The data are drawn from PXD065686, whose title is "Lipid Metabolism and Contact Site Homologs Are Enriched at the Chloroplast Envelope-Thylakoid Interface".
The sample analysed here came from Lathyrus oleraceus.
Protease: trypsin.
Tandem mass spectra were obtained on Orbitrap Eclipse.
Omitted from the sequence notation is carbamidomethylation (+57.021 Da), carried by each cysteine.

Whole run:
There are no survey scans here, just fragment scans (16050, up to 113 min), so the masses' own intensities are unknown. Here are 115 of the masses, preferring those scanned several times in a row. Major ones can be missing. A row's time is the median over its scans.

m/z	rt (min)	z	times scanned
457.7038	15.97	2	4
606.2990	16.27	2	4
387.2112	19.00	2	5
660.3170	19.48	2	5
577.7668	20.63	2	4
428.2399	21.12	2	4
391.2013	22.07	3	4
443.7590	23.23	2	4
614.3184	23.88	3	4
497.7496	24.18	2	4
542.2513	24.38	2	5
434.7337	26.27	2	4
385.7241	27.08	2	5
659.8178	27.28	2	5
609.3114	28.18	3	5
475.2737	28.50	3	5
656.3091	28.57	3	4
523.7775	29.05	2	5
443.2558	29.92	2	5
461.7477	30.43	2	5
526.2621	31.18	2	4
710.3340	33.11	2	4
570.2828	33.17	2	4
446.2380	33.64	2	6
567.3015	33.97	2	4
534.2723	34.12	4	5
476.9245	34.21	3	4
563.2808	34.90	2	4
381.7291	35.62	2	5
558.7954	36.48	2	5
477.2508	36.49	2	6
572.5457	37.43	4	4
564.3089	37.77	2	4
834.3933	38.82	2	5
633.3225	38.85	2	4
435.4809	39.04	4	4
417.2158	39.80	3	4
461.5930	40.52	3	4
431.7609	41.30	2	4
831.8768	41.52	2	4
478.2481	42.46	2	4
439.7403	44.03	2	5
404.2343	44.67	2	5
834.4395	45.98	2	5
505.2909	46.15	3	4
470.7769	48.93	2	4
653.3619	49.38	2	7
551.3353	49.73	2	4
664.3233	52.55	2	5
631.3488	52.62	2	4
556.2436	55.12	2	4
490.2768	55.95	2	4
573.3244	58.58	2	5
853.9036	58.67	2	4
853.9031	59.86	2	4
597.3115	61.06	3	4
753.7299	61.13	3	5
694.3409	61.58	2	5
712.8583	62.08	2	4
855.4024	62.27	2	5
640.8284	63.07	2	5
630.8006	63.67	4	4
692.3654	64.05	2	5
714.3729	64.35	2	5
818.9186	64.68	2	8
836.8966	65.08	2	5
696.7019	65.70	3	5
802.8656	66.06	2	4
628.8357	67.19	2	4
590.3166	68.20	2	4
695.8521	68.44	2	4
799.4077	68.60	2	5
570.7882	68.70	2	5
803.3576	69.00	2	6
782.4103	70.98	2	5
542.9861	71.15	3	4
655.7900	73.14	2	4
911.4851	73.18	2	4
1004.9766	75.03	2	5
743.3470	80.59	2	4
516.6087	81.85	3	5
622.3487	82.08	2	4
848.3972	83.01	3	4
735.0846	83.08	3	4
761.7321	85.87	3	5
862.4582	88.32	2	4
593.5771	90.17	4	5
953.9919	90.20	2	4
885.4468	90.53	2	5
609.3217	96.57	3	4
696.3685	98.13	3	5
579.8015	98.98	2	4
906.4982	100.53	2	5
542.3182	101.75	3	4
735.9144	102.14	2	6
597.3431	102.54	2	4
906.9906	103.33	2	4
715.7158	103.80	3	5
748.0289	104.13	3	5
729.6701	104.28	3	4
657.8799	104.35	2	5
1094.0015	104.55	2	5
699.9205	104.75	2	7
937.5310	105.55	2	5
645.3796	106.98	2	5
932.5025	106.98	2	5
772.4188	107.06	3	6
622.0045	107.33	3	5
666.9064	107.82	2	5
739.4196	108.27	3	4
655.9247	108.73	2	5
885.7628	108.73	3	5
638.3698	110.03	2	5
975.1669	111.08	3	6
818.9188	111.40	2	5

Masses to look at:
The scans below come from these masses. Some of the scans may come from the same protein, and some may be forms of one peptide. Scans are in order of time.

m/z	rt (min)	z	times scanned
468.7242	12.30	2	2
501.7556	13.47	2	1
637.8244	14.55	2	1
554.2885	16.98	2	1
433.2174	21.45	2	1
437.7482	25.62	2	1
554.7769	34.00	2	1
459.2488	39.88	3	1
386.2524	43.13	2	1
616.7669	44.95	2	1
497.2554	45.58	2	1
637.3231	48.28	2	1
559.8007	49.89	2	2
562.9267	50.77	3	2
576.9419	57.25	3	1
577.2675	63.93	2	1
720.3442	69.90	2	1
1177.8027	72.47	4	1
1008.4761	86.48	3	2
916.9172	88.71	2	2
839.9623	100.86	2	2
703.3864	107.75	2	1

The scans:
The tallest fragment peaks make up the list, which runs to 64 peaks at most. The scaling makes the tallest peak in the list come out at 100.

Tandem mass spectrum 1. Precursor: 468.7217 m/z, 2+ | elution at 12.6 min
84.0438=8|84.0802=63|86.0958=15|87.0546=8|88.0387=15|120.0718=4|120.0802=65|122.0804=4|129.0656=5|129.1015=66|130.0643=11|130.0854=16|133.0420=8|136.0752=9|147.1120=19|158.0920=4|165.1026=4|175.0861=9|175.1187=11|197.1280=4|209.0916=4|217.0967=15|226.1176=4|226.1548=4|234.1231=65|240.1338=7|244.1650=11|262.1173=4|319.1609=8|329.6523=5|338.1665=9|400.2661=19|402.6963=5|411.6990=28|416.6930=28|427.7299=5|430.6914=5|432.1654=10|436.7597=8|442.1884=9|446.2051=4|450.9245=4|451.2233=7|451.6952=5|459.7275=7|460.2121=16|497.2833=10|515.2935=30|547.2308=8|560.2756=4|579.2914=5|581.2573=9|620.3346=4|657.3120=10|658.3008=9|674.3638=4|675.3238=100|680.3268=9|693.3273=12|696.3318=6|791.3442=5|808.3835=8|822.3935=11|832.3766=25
Possible sequences:
  NFCDRPK, 99%
Fragment matches:
- 675.32: y5
- 129.10: y1-H2O
- 234.12: a2
- 120.08: imm. F
- 84.08: imm. K-NH3
- 515.29: y4
- 411.70: y6 2+
- 147.11: y1
- 400.27: y3
- 130.09: y1-NH3
- 460.21: parent-NH3 2+
- 88.04: imm. D
- 822.39: y6
- 244.17: y2
- 657.31: y5-H2O
- 432.17: internal-CDR
- 497.28: y4-H2O
- 658.30: y5-NH3
- 338.17: y5 2+
- 87.05: a1
- 133.04: imm. C(cam)
- 329.65: y5-NH3 2+
- 402.70: y6-H2O 2+
- 262.12: b2
- 226.15: y2-H2O

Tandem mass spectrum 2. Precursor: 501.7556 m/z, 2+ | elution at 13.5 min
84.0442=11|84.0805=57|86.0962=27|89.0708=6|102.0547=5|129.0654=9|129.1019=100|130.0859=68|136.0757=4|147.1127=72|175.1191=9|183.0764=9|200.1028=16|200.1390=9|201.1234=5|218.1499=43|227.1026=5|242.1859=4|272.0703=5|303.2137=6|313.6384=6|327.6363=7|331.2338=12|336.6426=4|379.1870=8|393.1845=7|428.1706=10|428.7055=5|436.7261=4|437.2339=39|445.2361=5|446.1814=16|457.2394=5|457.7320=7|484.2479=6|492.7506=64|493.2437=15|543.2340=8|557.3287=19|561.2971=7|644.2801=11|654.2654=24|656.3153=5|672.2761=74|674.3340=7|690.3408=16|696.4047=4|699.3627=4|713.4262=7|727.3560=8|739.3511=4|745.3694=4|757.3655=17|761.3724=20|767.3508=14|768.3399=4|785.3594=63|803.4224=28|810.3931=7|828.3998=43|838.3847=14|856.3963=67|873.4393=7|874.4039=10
Possible sequences:
  ECRPELAK, 99%
Fragment matches:
- 129.10: y1-H2O
- 672.28: b5
- 147.11: y1
- 130.09: y1-NH3
- 856.40: b7
- 492.75: parent-H2O 2+
- 785.36: b6
- 84.08: imm. K-NH3
- 218.15: y2
- 828.40: a7
- 437.23: y7 2+
- 86.10: imm. L/I
- 654.27: b5-H2O
- 557.33: y5
- 757.37: a6
- 446.18: b3
- 493.24: parent-NH3 2+
- 767.35: b6-H2O
- 838.38: b7-H2O
- 331.23: y3
- 84.04: imm. E-H2O
- 644.28: a5
- 428.17: b3-H2O
- 200.14: y2-H2O
- 543.23: b4
- 393.18: b6 2+
- 713.43: y6
- 327.64: b5-H2O 2+
- 227.10: internal-PE
- 201.12: y2-NH3
- 102.05: a1
- 272.07: b2-H2O
- 428.71: b7 2+
- 696.40: y6-NH3
- 336.64: b5 2+
- 768.34: b6-NH3

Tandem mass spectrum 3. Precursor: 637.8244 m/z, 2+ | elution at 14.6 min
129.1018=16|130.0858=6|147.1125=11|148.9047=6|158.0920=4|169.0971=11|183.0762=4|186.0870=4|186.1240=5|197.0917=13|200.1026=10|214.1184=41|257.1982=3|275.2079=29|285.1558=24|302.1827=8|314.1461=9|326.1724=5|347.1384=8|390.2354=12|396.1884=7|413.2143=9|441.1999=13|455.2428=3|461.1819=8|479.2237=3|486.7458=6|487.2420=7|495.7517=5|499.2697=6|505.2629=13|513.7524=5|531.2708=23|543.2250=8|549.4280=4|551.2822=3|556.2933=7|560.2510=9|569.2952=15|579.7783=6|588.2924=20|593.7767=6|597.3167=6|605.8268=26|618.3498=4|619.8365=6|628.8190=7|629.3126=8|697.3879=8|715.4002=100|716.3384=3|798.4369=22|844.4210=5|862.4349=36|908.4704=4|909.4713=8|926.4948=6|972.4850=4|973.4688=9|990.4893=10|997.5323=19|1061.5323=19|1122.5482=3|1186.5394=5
Possible sequences:
  VNAQM[Oxidation]PLDDKK, 99%
Fragment matches:
- 715.40: y6
- 214.12: b2
- 862.43: y7
- 275.21: y2
- 605.83: parent-CH4SO 2+
- 285.16: b3
- 531.27: y9 2+
- 798.44: y7-CH4SO
- 588.29: y10 2+
- 1061.53: y9
- 997.53: y9-CH4SO
- 129.10: y1-H2O
- 569.30: internal-PLDDK
- 441.20: internal-PLDD
- 197.09: b2-NH3
- 505.26: y4
- 390.24: y3
- 147.11: y1
- 200.10: internal-AQ
- 990.49: y8
- 973.47: y8-NH3
- 314.15: internal-NAQ
- 560.25: b5
- 413.21: b4
- 697.39: y6-H2O
- 347.14: internal-AQM[Oxidation]
- 461.18: internal-NAQM[Oxidation]
- 629.31: parent-NH3 2+
- 543.23: b5-NH3
- 396.19: b4-NH3
- 556.29: y10-CH4SO 2+
- 628.82: parent-H2O 2+
- 499.27: y9-CH4SO 2+
- 130.09: y1-NH3
- 926.49: y8-CH4SO
- 579.78: y10-NH3 2+
- 486.75: y8-H2O 2+
- 326.17: internal-PLD
- 186.12: a2
- 495.75: y8 2+
- 844.42: y7-H2O
- 186.09: internal-NA
- 618.35: y5
- 972.49: y8-H2O
- 158.09: internal-NA-CO
- 257.20: y2-H2O

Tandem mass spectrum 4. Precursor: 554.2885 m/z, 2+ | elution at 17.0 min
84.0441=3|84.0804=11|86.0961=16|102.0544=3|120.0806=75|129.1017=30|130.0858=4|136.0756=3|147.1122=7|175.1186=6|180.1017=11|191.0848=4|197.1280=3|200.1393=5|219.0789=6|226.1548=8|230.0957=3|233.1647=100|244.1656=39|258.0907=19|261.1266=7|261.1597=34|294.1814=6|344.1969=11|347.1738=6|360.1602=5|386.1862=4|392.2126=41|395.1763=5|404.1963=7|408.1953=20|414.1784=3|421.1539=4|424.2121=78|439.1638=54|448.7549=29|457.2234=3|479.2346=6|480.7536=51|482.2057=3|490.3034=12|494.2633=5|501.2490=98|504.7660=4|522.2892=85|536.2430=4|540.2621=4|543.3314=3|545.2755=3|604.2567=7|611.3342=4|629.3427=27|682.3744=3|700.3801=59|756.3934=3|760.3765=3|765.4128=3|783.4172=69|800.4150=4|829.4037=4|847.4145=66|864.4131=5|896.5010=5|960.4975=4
Possible sequences:
  FLM[Oxidation]AKPCPK, 99%
Fragment matches:
- 233.16: a2
- 501.25: y4
- 522.29: parent-CH4SO 2+
- 424.21: y7 2+
- 120.08: imm. F
- 783.42: y7-CH4SO
- 847.41: y7
- 700.38: y6
- 480.75: y8 2+
- 392.21: y7-CH4SO 2+
- 244.17: y2
- 261.16: b2
- 129.10: y1-H2O
- 448.75: y8-CH4SO 2+
- 629.34: y5
- 408.20: b3
- 258.09: internal-PC
- 86.10: imm. L/I
- 84.08: imm. K-NH3
- 344.20: b3-CH4SO
- 226.15: y2-H2O
- 147.11: y1
- 261.13: internal-LM[Oxidation]
- 404.20: y3
- 219.08: internal-M[Oxidation]A
- 479.23: b4
- 347.17: internal-M[Oxidation]AK
- 864.41: b7
- 200.14: internal-AK
- 896.50: y8-CH4SO
- 130.09: y1-NH3
- 191.08: internal-M[Oxidation]A-CO
- 386.19: y3-H2O
- 800.42: b7-CH4SO
- 960.50: y8
- 543.33: b5-CH4SO
- 457.22: internal-AKPC
- 230.10: internal-PC-CO

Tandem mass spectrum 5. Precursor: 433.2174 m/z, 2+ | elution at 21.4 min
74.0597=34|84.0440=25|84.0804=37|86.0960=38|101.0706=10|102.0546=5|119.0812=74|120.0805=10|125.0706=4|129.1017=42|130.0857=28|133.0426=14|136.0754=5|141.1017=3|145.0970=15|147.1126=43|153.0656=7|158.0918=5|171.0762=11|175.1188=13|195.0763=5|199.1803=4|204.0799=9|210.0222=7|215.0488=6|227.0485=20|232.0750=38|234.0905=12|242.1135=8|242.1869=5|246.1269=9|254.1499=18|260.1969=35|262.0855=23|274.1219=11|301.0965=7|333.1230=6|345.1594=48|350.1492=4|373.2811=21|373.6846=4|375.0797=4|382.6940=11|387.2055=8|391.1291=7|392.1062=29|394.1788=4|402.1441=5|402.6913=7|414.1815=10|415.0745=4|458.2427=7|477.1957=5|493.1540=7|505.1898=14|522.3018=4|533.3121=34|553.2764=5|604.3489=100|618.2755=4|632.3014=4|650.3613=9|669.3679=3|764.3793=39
Possible sequences:
  TCACLLK, 99%
Fragment matches:
- 604.35: y5
- 345.16: internal-ACL
- 147.11: y1
- 129.10: y1-H2O
- 764.38: y6
- 86.10: imm. L/I
- 232.08: internal-CA
- 84.08: imm. K-NH3
- 260.20: y2
- 74.06: a1
- 533.31: y4
- 392.11: internal-CAC
- 130.09: y1-NH3
- 262.09: b2
- 373.28: y3
- 133.04: imm. C(cam)
- 505.19: internal-CACL
- 234.09: a2
- 274.12: internal-CL
- 382.69: y6 2+
- 204.08: internal-CA-CO
- 246.13: internal-CL-CO
- 387.21: internal-CLL
- 493.15: b4
- 458.24: internal-ACLL
- 333.12: b3
- 242.19: y2-H2O

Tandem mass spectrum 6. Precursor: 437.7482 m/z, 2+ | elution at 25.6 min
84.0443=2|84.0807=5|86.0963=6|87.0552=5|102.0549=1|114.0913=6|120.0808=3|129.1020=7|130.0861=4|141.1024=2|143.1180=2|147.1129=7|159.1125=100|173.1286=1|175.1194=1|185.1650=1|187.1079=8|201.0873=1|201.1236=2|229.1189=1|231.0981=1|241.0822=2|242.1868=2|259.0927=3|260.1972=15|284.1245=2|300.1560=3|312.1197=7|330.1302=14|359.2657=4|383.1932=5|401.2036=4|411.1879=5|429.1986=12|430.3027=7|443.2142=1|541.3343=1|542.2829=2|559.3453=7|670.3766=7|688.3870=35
Possible sequences:
  SVEEAVIK, 99%
Fragment matches:
- 159.11: a2
- 688.39: y6
- 260.20: y2
- 330.13: internal-EEA
- 429.20: internal-VEEA
- 187.11: b2
- 312.12: internal-EEA-H2O
- 147.11: y1
- 129.10: y1-H2O
- 559.35: y5
- 670.38: y6-H2O
- 430.30: y4
- 86.10: imm. L/I
- 84.08: imm. K-NH3
- 130.09: y1-NH3
- 359.27: y3
- 259.09: internal-EE
- 300.16: internal-EAV
- 84.04: imm. E-H2O
- 242.19: y2-H2O
- 241.08: internal-EE-H2O
- 201.12: internal-VE-CO
- 541.33: y5-H2O
- 231.10: internal-EE-CO
- 102.05: imm. E
- 201.09: internal-EA
- 229.12: internal-VE

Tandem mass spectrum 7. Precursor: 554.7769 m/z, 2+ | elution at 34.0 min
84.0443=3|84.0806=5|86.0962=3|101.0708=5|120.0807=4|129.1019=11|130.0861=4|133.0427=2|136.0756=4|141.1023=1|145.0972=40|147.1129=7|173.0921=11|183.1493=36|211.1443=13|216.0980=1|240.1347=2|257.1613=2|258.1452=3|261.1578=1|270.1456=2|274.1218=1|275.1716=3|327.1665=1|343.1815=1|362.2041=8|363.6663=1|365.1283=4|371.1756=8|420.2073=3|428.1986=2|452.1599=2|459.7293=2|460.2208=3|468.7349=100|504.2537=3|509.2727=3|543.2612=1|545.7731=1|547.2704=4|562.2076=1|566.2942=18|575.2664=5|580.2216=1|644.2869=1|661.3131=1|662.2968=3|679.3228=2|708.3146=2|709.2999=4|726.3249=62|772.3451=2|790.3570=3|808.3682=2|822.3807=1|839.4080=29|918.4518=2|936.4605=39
Possible sequences:
  TAPLCGFSQK, 99%
Fragment matches:
- 468.73: y8 2+
- 726.32: y6
- 145.10: a2
- 936.46: y8
- 183.15: internal-PL-CO
- 839.41: y7
- 566.29: y5
- 211.14: internal-PL
- 129.10: y1-H2O
- 173.09: b2
- 362.20: y3
- 371.18: internal-PLC
- 147.11: y1
- 101.07: imm. Q
- 84.08: imm. K-NH3
- 575.27: internal-PLCGF
- 709.30: y6-NH3
- 365.13: internal-CGF
- 130.09: y1-NH3
- 120.08: imm. F
- 84.04: imm. Q-NH3
- 504.25: y9 2+
- 509.27: y4
- 86.10: imm. L/I
- 662.30: internal-PLCGFS
- 275.17: y2
- 460.22: y8-NH3 2+
- 258.15: y2-NH3
- 420.21: y7 2+
- 428.20: internal-PLCG
- 459.73: y8-H2O 2+
- 918.45: y8-H2O
- 133.04: imm. C(cam)
- 257.16: y2-H2O
- 708.31: y6-H2O
- 270.15: b3
- 452.16: internal-CGFS
- 363.67: y6 2+
- 216.10: internal-SQ
- 822.38: y7-NH3
- 545.77: parent-H2O 2+
- 543.26: b5
- 274.12: internal-LC

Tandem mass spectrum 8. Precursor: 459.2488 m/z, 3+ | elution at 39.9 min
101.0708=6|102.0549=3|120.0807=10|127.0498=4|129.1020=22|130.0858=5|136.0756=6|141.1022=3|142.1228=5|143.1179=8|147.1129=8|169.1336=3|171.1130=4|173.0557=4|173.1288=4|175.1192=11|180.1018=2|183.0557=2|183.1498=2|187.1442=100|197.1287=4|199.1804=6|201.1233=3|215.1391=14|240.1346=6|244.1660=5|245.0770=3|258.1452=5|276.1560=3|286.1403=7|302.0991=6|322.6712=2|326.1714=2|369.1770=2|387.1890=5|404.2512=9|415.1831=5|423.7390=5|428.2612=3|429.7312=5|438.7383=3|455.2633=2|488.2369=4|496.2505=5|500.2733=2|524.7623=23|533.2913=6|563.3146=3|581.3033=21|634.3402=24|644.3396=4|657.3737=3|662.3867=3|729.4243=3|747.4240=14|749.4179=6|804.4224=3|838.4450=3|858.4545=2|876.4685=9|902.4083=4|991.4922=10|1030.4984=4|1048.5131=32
Possible sequences:
  TIIGDELTEKEK, 99%
Fragment matches:
- 187.14: a2
- 1048.51: y9
- 634.34: y5
- 524.76: y9 2+
- 129.10: y1-H2O
- 581.30: y10 2+
- 747.42: y6
- 215.14: b2
- 991.49: y8
- 876.47: y7
- 404.25: y3
- 147.11: y1
- 143.12: internal-IG-CO
- 286.14: internal-IGD
- 302.10: internal-GDE
- 533.29: y4
- 415.18: internal-IGDE
- 130.09: y1-NH3
- 258.15: y2-H2O
- 429.73: y7-H2O 2+
- 496.25: y8 2+
- 387.19: internal-EKE
- 488.24: internal-TEKE
- 173.06: internal-GD
- 171.11: internal-IG
- 1030.50: y9-H2O
- 197.13: b2-H2O
- 276.16: y2
- 102.05: imm. E
- 245.08: internal-DE
- 438.74: y7 2+
- 858.45: y7-H2O
- 500.27: b5
- 369.18: internal-EKE-H2O

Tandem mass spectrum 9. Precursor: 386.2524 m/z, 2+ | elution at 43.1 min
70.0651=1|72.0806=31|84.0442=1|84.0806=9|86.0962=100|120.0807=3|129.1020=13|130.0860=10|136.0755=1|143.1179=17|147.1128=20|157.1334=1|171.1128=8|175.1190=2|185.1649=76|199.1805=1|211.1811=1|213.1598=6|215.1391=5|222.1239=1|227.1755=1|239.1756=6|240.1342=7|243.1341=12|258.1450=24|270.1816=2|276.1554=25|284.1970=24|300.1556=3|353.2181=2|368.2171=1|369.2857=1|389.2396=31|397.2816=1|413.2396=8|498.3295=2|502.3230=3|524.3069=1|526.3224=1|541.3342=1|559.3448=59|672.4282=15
Possible sequences:
  VIGILEK, 98%
Fragment matches:
- 86.10: imm. L/I
- 185.16: a2
- 559.34: y5
- 72.08: imm. V
- 389.24: y3
- 276.16: y2
- 258.15: y2-H2O
- 284.20: internal-IGI
- 147.11: y1
- 143.12: internal-IG-CO
- 672.43: y6
- 129.10: y1-H2O
- 243.13: internal-LE
- 130.09: y1-NH3
- 84.08: imm. K-NH3
- 171.11: internal-IG
- 413.24: internal-GILE
- 213.16: b2
- 215.14: internal-LE-CO
- 502.32: y4
- 270.18: b3
- 199.18: internal-IL-CO
- 84.04: imm. E-H2O
- 541.33: y5-H2O
- 397.28: internal-IGIL
- 227.18: internal-IL

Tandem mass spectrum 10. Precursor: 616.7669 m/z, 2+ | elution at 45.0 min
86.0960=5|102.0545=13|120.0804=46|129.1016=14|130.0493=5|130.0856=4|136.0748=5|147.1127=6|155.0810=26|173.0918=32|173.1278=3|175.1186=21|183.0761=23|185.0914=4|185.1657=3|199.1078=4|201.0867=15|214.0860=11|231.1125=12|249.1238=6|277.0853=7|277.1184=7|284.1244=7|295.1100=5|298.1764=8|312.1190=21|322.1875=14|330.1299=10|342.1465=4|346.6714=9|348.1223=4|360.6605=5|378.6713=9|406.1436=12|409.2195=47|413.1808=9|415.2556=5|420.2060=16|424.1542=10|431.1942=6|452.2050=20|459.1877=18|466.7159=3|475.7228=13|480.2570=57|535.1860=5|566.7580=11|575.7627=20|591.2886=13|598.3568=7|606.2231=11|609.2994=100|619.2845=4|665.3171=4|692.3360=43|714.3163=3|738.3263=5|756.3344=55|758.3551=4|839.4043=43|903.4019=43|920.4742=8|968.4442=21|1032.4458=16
Possible sequences:
  EAEFM[Oxidation]EASFR, 99%
Fragment matches:
- 609.30: y5
- 480.26: y4
- 756.33: y6
- 409.22: y3
- 120.08: imm. F
- 692.34: y6-CH4SO
- 903.40: y7
- 839.40: y7-CH4SO
- 173.09: a2
- 183.08: b2-H2O
- 968.44: y8-CH4SO
- 312.12: b3-H2O
- 175.12: y1
- 452.21: y7 2+
- 459.19: b4-H2O
- 1032.45: y8
- 420.21: y7-CH4SO 2+
- 201.09: b2
- 322.19: y2
- 102.05: a1
- 591.29: y5-H2O
- 406.14: internal-EFM[Oxidation]-H2O
- 606.22: b5-H2O
- 330.13: b3
- 424.15: internal-EFM[Oxidation]
- 378.67: y6 2+
- 346.67: y6-CH4SO 2+
- 277.09: internal-M[Oxidation]E
- 277.12: internal-EF
- 249.12: internal-EF-CO
- 295.11: internal-FM[Oxidation]
- 738.33: y6-H2O
- 348.12: internal-M[Oxidation]EA

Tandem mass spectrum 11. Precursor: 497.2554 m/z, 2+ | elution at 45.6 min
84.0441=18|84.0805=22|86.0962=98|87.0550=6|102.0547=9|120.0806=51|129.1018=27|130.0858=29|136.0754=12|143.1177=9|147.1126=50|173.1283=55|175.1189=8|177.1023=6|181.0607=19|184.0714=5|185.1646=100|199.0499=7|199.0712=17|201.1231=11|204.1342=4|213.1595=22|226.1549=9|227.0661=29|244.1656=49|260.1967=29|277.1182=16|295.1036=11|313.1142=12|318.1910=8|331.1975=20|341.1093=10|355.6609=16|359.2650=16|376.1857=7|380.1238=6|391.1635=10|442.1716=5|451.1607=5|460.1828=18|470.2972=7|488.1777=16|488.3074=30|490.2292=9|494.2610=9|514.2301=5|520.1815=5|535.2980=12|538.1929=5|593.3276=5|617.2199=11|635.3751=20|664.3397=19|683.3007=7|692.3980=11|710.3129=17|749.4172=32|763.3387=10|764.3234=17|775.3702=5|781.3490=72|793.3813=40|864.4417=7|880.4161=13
Possible sequences:
  SLEEFNVR, 70%
  another sequence or form, 30%
Fragment matches:
- 86.10: imm. L/I
- 173.13: a2
- 120.08: imm. F
- 793.38: y6
- 664.34: y5
- 84.04: imm. E-H2O
- 535.30: y4
- 201.12: b2
- 391.16: internal-EFN
- 102.05: imm. E
- 490.23: internal-EFNV
- 175.12: y1
- 87.06: imm. N
- 775.37: y6-H2O

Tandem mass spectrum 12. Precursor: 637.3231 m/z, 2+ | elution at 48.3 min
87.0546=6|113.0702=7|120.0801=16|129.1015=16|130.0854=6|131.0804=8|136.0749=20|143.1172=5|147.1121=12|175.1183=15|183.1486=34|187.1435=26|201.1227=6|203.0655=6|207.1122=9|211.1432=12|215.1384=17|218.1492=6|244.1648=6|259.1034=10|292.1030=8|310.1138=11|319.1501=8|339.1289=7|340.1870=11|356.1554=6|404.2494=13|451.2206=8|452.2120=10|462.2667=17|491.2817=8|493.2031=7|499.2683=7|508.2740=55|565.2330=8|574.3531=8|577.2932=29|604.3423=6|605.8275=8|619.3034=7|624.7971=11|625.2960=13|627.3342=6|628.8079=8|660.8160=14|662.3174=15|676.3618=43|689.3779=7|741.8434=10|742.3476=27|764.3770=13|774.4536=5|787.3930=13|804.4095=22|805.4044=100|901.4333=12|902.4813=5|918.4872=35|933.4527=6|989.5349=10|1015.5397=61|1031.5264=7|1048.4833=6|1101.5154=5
Possible sequences:
  SGNPIEVDSSLR, 99%
Fragment matches:
- 805.40: y7
- 1015.54: y9
- 508.27: y9 2+
- 676.36: y6
- 918.49: y8
- 183.15: internal-PI-CO
- 577.29: y5
- 462.27: y4
- 175.12: y1
- 787.39: y7-H2O
- 211.14: internal-PI
- 340.19: internal-PIE
- 452.21: b5-NH3
- 259.10: b3
- 628.81: parent-NH3 2+
- 499.27: y9-H2O 2+
- 339.13: b4-NH3
- 87.05: imm. N
- 356.16: b4
- 201.12: internal-SL
- 203.07: internal-DS

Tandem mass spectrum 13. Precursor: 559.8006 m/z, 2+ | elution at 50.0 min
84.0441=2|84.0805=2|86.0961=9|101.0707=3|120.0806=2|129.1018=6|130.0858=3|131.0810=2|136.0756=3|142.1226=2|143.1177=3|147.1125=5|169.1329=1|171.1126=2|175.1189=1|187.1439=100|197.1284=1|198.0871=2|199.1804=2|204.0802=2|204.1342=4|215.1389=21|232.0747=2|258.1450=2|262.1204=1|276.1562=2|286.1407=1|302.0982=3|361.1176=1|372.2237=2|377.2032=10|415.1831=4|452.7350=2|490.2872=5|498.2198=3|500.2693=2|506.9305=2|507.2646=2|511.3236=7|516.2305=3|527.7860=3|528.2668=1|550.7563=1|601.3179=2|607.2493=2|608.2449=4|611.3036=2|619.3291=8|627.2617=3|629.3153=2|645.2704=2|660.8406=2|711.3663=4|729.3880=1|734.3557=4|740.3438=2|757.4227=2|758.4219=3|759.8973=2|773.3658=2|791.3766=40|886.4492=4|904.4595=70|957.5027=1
Compared with scan 8, this peptide measures about 257.14 Da lighter. Shared peaks include scan 8's b2, b5, y1 and y2. Shifted by that mass: scan 8's y5 to 377.20 (y3 here), y6 to 490.29 (y4 here), y7 to 619.33 (y5 here), y8 to 734.36 (y6 here), y9 to 791.38 (y7 here).
Possible sequences:
  TIIGDELTEK, 99%
Fragment matches:
- 187.14: a2
- 904.46: y8
- 791.38: y7
- 215.14: b2
- 377.20: y3
- 86.10: imm. L/I
- 619.33: y5
- 129.10: y1-H2O
- 147.11: y1
- 490.29: y4
- 734.36: y6
- 415.18: internal-IGDE
- 886.45: y8-H2O
- 143.12: internal-IG-CO
- 130.09: y1-NH3
- 302.10: internal-GDE
- 276.16: y2
- 611.30: b6-H2O
- 452.74: y8 2+
- 84.04: imm. E-H2O
- 84.08: imm. K-NH3
- 171.11: internal-IG
- 500.27: b5
- 258.15: y2-H2O
- 773.37: y7-H2O
- 601.32: y5-H2O
- 629.32: b6
- 197.13: b2-H2O
- 286.14: internal-IGD

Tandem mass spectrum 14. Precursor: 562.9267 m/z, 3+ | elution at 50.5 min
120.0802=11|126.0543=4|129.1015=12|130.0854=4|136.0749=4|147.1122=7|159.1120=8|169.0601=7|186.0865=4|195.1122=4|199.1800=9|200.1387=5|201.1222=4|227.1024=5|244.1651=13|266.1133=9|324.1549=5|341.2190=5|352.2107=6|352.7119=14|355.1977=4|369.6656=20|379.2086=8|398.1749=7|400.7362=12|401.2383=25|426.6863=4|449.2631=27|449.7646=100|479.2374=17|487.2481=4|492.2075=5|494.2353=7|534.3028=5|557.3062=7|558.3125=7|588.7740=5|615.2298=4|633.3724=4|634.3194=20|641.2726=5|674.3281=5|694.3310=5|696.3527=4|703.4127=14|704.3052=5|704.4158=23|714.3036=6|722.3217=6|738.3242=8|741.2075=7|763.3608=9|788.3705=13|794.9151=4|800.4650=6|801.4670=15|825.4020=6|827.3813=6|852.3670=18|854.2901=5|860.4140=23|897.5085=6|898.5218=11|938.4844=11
Possible sequences:
  GQGGPGGPGGLGGPM[Oxidation]DFGR, 99%
Fragment matches:
- 369.67: y6 2+
- 852.37: y8
- 788.37: y8-CH4SO
- 120.08: imm. F
- 379.21: y3
- 738.32: y6
- 494.24: y4
- 398.17: y7 2+
- 169.06: b2-NH3
- 722.32: b10
- 588.77: y12 2+
- 674.33: y6-CH4SO
- 704.31: b10-H2O
- 641.27: y5
- 694.33: y15 2+
- 186.09: b2
- 426.69: y8 2+

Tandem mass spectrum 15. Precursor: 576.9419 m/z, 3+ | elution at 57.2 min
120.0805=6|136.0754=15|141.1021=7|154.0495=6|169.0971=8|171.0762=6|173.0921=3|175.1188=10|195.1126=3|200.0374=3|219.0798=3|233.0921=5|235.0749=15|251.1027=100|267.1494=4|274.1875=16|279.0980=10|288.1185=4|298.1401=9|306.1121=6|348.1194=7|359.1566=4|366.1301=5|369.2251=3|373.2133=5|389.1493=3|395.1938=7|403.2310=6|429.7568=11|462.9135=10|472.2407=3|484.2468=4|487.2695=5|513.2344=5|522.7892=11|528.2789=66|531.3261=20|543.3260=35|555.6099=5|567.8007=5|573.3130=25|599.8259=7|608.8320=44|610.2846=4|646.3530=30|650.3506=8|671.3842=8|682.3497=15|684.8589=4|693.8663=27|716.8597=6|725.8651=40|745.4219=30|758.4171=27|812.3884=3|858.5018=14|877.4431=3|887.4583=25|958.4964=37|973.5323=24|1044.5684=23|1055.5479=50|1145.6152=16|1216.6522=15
Possible sequences:
  DYSM[Oxidation]ATADIVDKEVR, 99%
Fragment matches:
- 251.10: a2
- 608.83: y11 2+
- 725.87: y13 2+
- 745.42: y6
- 646.35: y5
- 693.87: y13-CH4SO 2+
- 573.31: y10 2+
- 973.53: y8
- 1044.57: y9
- 531.33: y4
- 274.19: y2
- 1145.62: y10
- 682.35: y12 2+
- 1216.65: y11
- 136.08: imm. Y
- 235.07: internal-SM[Oxidation]
- 858.50: y7
- 429.76: y7 2+
- 522.79: y9 2+
- 279.10: b2
- 175.12: y1
- 650.35: y12-CH4SO 2+
- 348.12: b3-H2O
- 599.83: y11-H2O 2+
- 716.86: y13-H2O 2+
- 306.11: internal-SM[Oxidation]A
- 403.23: y3
- 487.27: y8 2+
- 373.21: y6 2+
- 555.61: parent-CH4SO 3+
- 366.13: b3
- 359.16: internal-ATAD
- 288.12: internal-TAD
- 484.25: y13 3+
- 472.24: internal-VDKE
- 219.08: internal-M[Oxidation]A
- 173.09: internal-AT

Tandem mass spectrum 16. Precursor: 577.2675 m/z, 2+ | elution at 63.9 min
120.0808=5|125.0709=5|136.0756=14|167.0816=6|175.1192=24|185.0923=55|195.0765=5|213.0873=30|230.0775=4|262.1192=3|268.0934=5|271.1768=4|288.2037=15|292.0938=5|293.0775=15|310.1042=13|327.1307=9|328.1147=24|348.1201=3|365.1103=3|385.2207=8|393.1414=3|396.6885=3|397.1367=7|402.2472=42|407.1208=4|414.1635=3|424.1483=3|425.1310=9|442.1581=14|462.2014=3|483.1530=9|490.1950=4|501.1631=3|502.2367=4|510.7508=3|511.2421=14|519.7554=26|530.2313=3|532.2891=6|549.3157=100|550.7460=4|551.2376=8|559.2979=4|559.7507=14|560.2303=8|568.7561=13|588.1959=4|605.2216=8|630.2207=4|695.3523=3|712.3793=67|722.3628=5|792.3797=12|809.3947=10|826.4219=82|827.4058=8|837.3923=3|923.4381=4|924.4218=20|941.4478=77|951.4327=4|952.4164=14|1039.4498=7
Possible sequences:
  DPDNYFNIR, 99%
Fragment matches:
- 549.32: y4
- 826.42: y6
- 941.45: y7
- 712.38: y5
- 185.09: a2
- 402.25: y3
- 213.09: b2
- 519.76: y8 2+
- 328.11: b3
- 175.12: y1
- 924.42: y7-NH3
- 288.20: y2
- 511.24: y8-NH3 2+
- 442.16: b4
- 136.08: imm. Y
- 310.10: b3-H2O
- 568.76: parent-NH3 2+
- 809.39: y6-NH3
- 425.13: b4-NH3
- 327.13: internal-PDN
- 605.22: b5
- 385.22: y3-NH3
- 532.29: y4-NH3
- 195.08: b2-H2O
- 120.08: imm. F
- 230.08: internal-DN
- 490.20: internal-PDNY
- 271.18: y2-NH3
- 588.20: b5-NH3
- 923.44: y7-H2O
- 414.16: a4
- 424.15: b4-H2O
- 393.14: internal-DNY
- 510.75: y8-H2O 2+
- 695.35: y5-NH3
- 262.12: internal-FN

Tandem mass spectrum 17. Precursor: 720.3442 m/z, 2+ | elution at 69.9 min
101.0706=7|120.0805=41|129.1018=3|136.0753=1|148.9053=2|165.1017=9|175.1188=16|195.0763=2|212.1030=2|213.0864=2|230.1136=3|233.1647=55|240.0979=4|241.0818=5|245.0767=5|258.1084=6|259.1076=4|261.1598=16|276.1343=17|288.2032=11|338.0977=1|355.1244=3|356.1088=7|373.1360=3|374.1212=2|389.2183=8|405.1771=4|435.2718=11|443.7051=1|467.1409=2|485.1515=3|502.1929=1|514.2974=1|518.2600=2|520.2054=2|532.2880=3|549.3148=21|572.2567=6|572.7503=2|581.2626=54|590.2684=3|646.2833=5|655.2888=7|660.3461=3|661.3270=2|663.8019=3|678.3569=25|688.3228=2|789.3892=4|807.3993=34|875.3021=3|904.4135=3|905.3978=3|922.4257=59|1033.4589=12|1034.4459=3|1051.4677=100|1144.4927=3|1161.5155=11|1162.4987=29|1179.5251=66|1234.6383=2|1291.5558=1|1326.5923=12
Possible sequences:
  IFQEDEENFLR, 99%
Fragment matches:
- 1051.47: y8
- 1179.53: y9
- 922.43: y7
- 233.16: a2
- 581.26: y9-H2O 2+
- 120.08: imm. F
- 807.40: y6
- 1162.50: y9-NH3
- 678.36: y5
- 549.31: y4
- 276.13: internal-FQ
- 261.16: b2
- 175.12: y1
- 1326.59: y10
- 1033.46: y8-H2O
- 1161.52: y9-H2O
- 288.20: y2
- 435.27: y3
- 389.22: b3
- 101.07: imm. Q
- 655.29: y10-NH3 2+
- 356.11: internal-EDE-H2O
- 258.11: internal-QE
- 245.08: internal-ED
- 405.18: internal-FQE
- 789.39: y6-H2O
- 240.10: internal-QE-H2O
- 373.14: internal-QED
- 230.11: internal-QE-CO
- 590.27: y9 2+
- 532.29: y4-NH3
- 663.80: y10 2+
- 660.35: y5-H2O
- 1034.45: y8-NH3
- 905.40: y7-NH3
- 355.12: internal-QED-H2O
- 904.41: y7-H2O
- 374.12: internal-EDE
- 518.26: b4
- 520.21: internal-FQED
- 661.33: y5-NH3

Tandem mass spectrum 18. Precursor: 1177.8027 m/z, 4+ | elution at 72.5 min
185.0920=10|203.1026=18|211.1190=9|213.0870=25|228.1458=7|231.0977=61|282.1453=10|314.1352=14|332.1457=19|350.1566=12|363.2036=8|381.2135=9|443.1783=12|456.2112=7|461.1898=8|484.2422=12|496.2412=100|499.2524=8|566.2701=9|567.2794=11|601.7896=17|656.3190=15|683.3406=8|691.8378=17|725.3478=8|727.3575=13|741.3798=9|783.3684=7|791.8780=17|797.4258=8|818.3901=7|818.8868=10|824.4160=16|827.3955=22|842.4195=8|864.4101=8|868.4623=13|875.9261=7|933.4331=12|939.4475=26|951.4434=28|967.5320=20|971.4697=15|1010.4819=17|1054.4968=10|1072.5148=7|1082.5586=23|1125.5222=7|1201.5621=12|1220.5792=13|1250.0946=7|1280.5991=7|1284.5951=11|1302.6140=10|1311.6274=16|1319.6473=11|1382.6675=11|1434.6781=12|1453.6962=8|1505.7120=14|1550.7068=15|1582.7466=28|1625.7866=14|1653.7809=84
Possible sequences: unknown

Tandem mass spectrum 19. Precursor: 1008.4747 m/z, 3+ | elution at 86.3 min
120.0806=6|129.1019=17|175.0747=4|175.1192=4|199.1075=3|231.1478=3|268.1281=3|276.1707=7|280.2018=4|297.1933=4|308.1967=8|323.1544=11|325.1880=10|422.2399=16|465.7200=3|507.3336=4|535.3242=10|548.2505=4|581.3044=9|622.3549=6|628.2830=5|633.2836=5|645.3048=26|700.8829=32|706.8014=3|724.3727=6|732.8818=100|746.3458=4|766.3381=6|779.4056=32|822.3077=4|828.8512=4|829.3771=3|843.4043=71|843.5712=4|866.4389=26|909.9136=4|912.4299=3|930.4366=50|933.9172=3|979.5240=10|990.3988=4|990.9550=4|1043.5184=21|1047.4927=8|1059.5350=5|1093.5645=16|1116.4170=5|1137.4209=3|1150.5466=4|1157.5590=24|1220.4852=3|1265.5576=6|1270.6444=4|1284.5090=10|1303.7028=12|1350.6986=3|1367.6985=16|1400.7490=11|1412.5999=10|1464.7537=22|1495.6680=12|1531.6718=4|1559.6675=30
Possible sequences:
  FKPAPTSCFNDM[Oxidation]FPPLNLSPTPPM[Oxidation]ER, 99%
Fragment matches:
- 732.88: y13 2+
- 843.40: y7
- 930.44: y8
- 700.88: y13-CH4SO 2+
- 779.41: y7-CH4SO
- 1559.67: b13
- 645.30: y5
- 866.44: y8-CH4SO
- 1157.56: y10
- 1464.75: y13
- 1043.52: y9
- 1093.56: y10-CH4SO
- 1367.70: y12
- 422.24: internal-PPLN
- 1303.70: y12-CH4SO
- 1495.67: b13-CH4SO
- 323.15: y5 2+
- 1400.75: y13-CH4SO
- 979.52: y9-CH4SO
- 535.32: internal-PPLNL
- 1412.60: b12
- 325.19: internal-PLN
- 581.30: y5-CH4SO
- 308.20: internal-PPL
- 1047.49: b18 2+
- 276.17: b2
- 724.37: y13-NH3 2+
- 622.35: internal-PPLNLS
- 1265.56: b11
- 120.08: imm. F
- 628.28: y5-NH3
- 633.28: b11 2+
- 1150.55: b10
- 548.25: y4
- 990.96: b17 2+
- 175.12: y1
- 1531.67: a13
- 746.35: y6
- 1270.64: y11
- 297.19: internal-KPA
- 912.43: y8-H2O
- 199.11: internal-PT
- 706.80: b12 2+
- 465.72: y8 2+

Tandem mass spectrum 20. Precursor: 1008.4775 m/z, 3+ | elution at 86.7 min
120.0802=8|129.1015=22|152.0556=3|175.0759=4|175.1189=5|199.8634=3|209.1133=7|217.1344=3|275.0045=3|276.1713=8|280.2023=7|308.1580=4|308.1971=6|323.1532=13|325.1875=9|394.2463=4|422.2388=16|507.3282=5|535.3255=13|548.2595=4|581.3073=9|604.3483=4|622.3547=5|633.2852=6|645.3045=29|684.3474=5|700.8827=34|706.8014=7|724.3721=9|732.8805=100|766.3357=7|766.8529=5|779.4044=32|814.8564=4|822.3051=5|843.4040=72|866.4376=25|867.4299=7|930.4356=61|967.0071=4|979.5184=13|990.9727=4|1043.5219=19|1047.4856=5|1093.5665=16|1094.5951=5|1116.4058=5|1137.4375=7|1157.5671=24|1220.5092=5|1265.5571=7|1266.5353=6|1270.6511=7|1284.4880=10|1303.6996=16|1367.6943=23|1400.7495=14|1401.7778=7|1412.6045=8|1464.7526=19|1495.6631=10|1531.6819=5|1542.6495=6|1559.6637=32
Same precursor as scan 19 and at about the same time. Recurring here: scan 19's y7, y8, y9, y10, y11, y12, y13 and y13 2+.
Possible sequences:
  FKPAPTSCFNDM[Oxidation]FPPLNLSPTPPM[Oxidation]ER, 99%
Fragment matches:
- 732.88: y13 2+
- 843.40: y7
- 930.44: y8
- 700.88: y13-CH4SO 2+
- 1559.66: b13
- 779.40: y7-CH4SO
- 645.30: y5
- 866.44: y8-CH4SO
- 1157.57: y10
- 1367.69: y12
- 1043.52: y9
- 1464.75: y13
- 1093.57: y10-CH4SO
- 1303.70: y12-CH4SO
- 422.24: internal-PPLN
- 1400.75: y13-CH4SO
- 535.33: internal-PPLNL
- 979.52: y9-CH4SO
- 323.15: y5 2+
- 1495.66: b13-CH4SO
- 724.37: y13-NH3 2+
- 325.19: internal-PLN
- 581.31: y5-CH4SO
- 276.17: b2
- 120.08: imm. F
- 1412.60: b12
- 706.80: b12 2+
- 1265.56: b11
- 1270.65: y11
- 308.20: internal-PPL
- 1542.65: b13-NH3
- 633.29: b11 2+
- 1047.49: b18 2+
- 684.35: y12 2+
- 1531.68: a13
- 175.12: y1
- 622.35: internal-PPLNLS
- 394.25: internal-KPAP

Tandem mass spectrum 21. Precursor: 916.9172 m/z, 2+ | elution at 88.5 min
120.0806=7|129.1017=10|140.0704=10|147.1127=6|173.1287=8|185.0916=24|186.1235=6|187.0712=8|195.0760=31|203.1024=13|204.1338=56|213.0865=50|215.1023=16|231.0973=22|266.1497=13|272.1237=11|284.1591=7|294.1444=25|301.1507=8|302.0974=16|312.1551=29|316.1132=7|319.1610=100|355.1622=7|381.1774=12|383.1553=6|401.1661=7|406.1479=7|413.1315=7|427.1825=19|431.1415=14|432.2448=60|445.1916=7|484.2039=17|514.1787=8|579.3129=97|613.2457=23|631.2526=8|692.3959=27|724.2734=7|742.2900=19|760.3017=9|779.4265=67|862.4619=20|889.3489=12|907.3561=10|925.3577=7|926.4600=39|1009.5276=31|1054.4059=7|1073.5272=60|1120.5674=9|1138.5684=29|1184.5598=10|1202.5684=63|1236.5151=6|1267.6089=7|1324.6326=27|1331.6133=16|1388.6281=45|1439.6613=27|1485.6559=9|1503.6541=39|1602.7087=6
Possible sequences:
  ETVDGEEFM[Oxidation]SLFIDGK, 99%
Fragment matches:
- 319.16: y3
- 579.31: y5
- 779.43: y7
- 1202.57: y10
- 432.24: y4
- 1073.53: y9
- 204.13: y2
- 213.09: b2-H2O
- 1388.63: y12
- 926.46: y8
- 1503.65: y13
- 1009.53: y9-CH4SO
- 312.16: b3-H2O
- 1138.57: y10-CH4SO
- 692.40: y6
- 1324.63: y12-CH4SO
- 1439.66: y13-CH4SO
- 613.25: b6-H2O
- 231.10: b2
- 862.46: y8-CH4SO
- 427.18: b4-H2O
- 742.29: b7-H2O
- 484.20: b5-H2O
- 1331.61: y11
- 302.10: internal-DGE
- 215.10: internal-VD
- 431.14: internal-DGEE
- 203.10: a2
- 889.35: b8-H2O
- 272.12: internal-VDG
- 129.10: y1-H2O
- 1184.56: y10-H2O
- 907.36: b8
- 1485.66: y13-H2O
- 760.30: b7
- 187.07: internal-GE
- 631.25: b6
- 301.15: y3-H2O
- 1267.61: y11-CH4SO
- 120.08: imm. F
- 1054.41: b9
- 316.11: internal-GEE
- 445.19: b4
- 401.17: internal-VDGE
- 1236.52: b11-H2O
- 147.11: y1
- 186.12: y2-H2O
- 1602.71: y14

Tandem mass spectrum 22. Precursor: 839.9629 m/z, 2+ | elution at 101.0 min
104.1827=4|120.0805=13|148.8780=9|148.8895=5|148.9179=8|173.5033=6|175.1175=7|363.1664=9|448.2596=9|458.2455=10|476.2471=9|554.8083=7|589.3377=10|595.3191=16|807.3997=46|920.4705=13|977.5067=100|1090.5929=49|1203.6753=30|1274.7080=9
Possible sequences:
  LGSFALIGLPDAYSVR, 99%
Fragment matches:
- 977.51: y9
- 1090.59: y10
- 807.40: y7
- 1203.68: y11
- 595.32: y5
- 120.08: imm. F
- 920.47: y8
- 458.25: b5-H2O
- 589.34: b6
- 476.25: b5
- 1274.71: y12
- 363.17: internal-GSFA
- 175.12: y1

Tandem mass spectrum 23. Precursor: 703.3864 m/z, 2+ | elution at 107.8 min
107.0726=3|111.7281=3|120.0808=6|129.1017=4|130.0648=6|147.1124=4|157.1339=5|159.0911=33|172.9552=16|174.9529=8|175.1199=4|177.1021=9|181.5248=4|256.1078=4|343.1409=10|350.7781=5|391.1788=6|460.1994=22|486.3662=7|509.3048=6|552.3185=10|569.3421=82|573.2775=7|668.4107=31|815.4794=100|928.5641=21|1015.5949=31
Possible sequences:
  GFWSIFVPPVTR, 99%
Fragment matches:
- 815.48: y7
- 569.34: y5
- 159.09: imm. W
- 668.41: y6
- 1015.59: y9
- 460.20: b4-H2O
- 928.56: y8
- 552.32: y5-NH3
- 177.10: a2
- 573.28: b5-H2O
- 120.08: imm. F
- 391.18: b3
- 175.12: y1

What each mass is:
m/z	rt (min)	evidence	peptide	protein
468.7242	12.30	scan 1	NFCDRPK	Chromophore lyase CRL, chloroplastic (A0A9D4WL17)
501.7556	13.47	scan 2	ECRPELAK	Violaxanthin de-epoxidase (A0A9D4XP18)
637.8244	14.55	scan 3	VNAQM[Oxidation]PLDDKK	Dephospho-CoA kinase (A0A9D4XTV7)
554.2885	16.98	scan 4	FLM[Oxidation]AKPCPK	Chromophore lyase CRL, chloroplastic (A0A9D4WL17)
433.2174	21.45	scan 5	TCACLLK	Violaxanthin de-epoxidase (A0A9D4XP18)
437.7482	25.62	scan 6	SVEEAVIK	LETM1-like protein (A0A9D4W7Y5)
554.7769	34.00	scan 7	TAPLCGFSQK	Bifunctional monothiol glutaredoxin-S16 (A0A9D4VYI3)
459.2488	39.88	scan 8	TIIGDELTEKEK	LETM1-like protein (A0A9D4W7Y5)
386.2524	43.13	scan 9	VIGILEK	Bifunctional monothiol glutaredoxin-S16 (A0A9D4VYI3)
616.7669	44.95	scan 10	EAEFM[Oxidation]EASFR	a variant or close relative of LETM1-like protein (A0A9D4W7Y5)
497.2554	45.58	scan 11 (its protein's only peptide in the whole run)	SLEEFNVR (uncertain)	Transcription termination factor MTERF4, chloroplastic (A0A9D4Y9K0), if the peptide is right (rests on one peptide)
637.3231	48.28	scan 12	SGNPIEVDSSLR	Zeaxanthin epoxidase, chloroplastic (A0A9D4XFT2)
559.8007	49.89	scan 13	TIIGDELTEK	LETM1-like protein (A0A9D4W7Y5)
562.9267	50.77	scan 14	GQGGPGGPGGLGGPM[Oxidation]DFGR	AAA+ ATPase domain-containing protein (A0A9D5A987)
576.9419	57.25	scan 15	DYSM[Oxidation]ATADIVDKEVR	AAA+ ATPase domain-containing protein (A0A9D5A987)
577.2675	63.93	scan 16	DPDNYFNIR	Chromophore lyase CRL, chloroplastic (A0A9D4WL17)
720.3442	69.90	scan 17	IFQEDEENFLR	Violaxanthin de-epoxidase (A0A9D4XP18)
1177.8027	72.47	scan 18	unlabelled	-
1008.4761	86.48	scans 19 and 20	FKPAPTSCFNDM[Oxidation]FPPLNLSPTPPM[Oxidation]ER	Chromophore lyase CRL, chloroplastic (A0A9D4WL17)
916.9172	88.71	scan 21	ETVDGEEFM[Oxidation]SLFIDGK	AAA+ ATPase domain-containing protein (A0A9D5A987)
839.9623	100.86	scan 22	LGSFALIGLPDAYSVR	3-isopropylmalate dehydratase (A0A9D5A355)
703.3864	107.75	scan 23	GFWSIFVPPVTR	LETM1-like protein (A0A9D4W7Y5)

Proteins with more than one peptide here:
- Scans 1, 4, 16, 19 and 20: 4 peptides of Chromophore lyase CRL, chloroplastic (KIW84_051812, A0A9D4WL17). These scans cover residues 61-69, 103-111, 132-138 and 226-251 of its 261 residues.
- Scans 2, 5 and 17: 3 peptides of Violaxanthin de-epoxidase (KIW84_030223, A0A9D4XP18). These scans cover residues 129-143 and 423-433 of its 467 residues.
- Scans 6, 8, 10, 13 and 23: 5 peptides of LETM1-like protein (KIW84_062264, A0A9D4W7Y5) or of its close relatives.
- Scans 7 and 9: 2 peptides of Bifunctional monothiol glutaredoxin-S16 (KIW84_076692, A0A9D4VYI3). These scans cover residues 218-234 of its 297 residues.
- Scans 14, 15 and 21: 3 peptides of AAA+ ATPase domain-containing protein (KIW84_050337, A0A9D5A987). These scans cover residues 225-243, 646-660 and 692-707 of its 713 residues.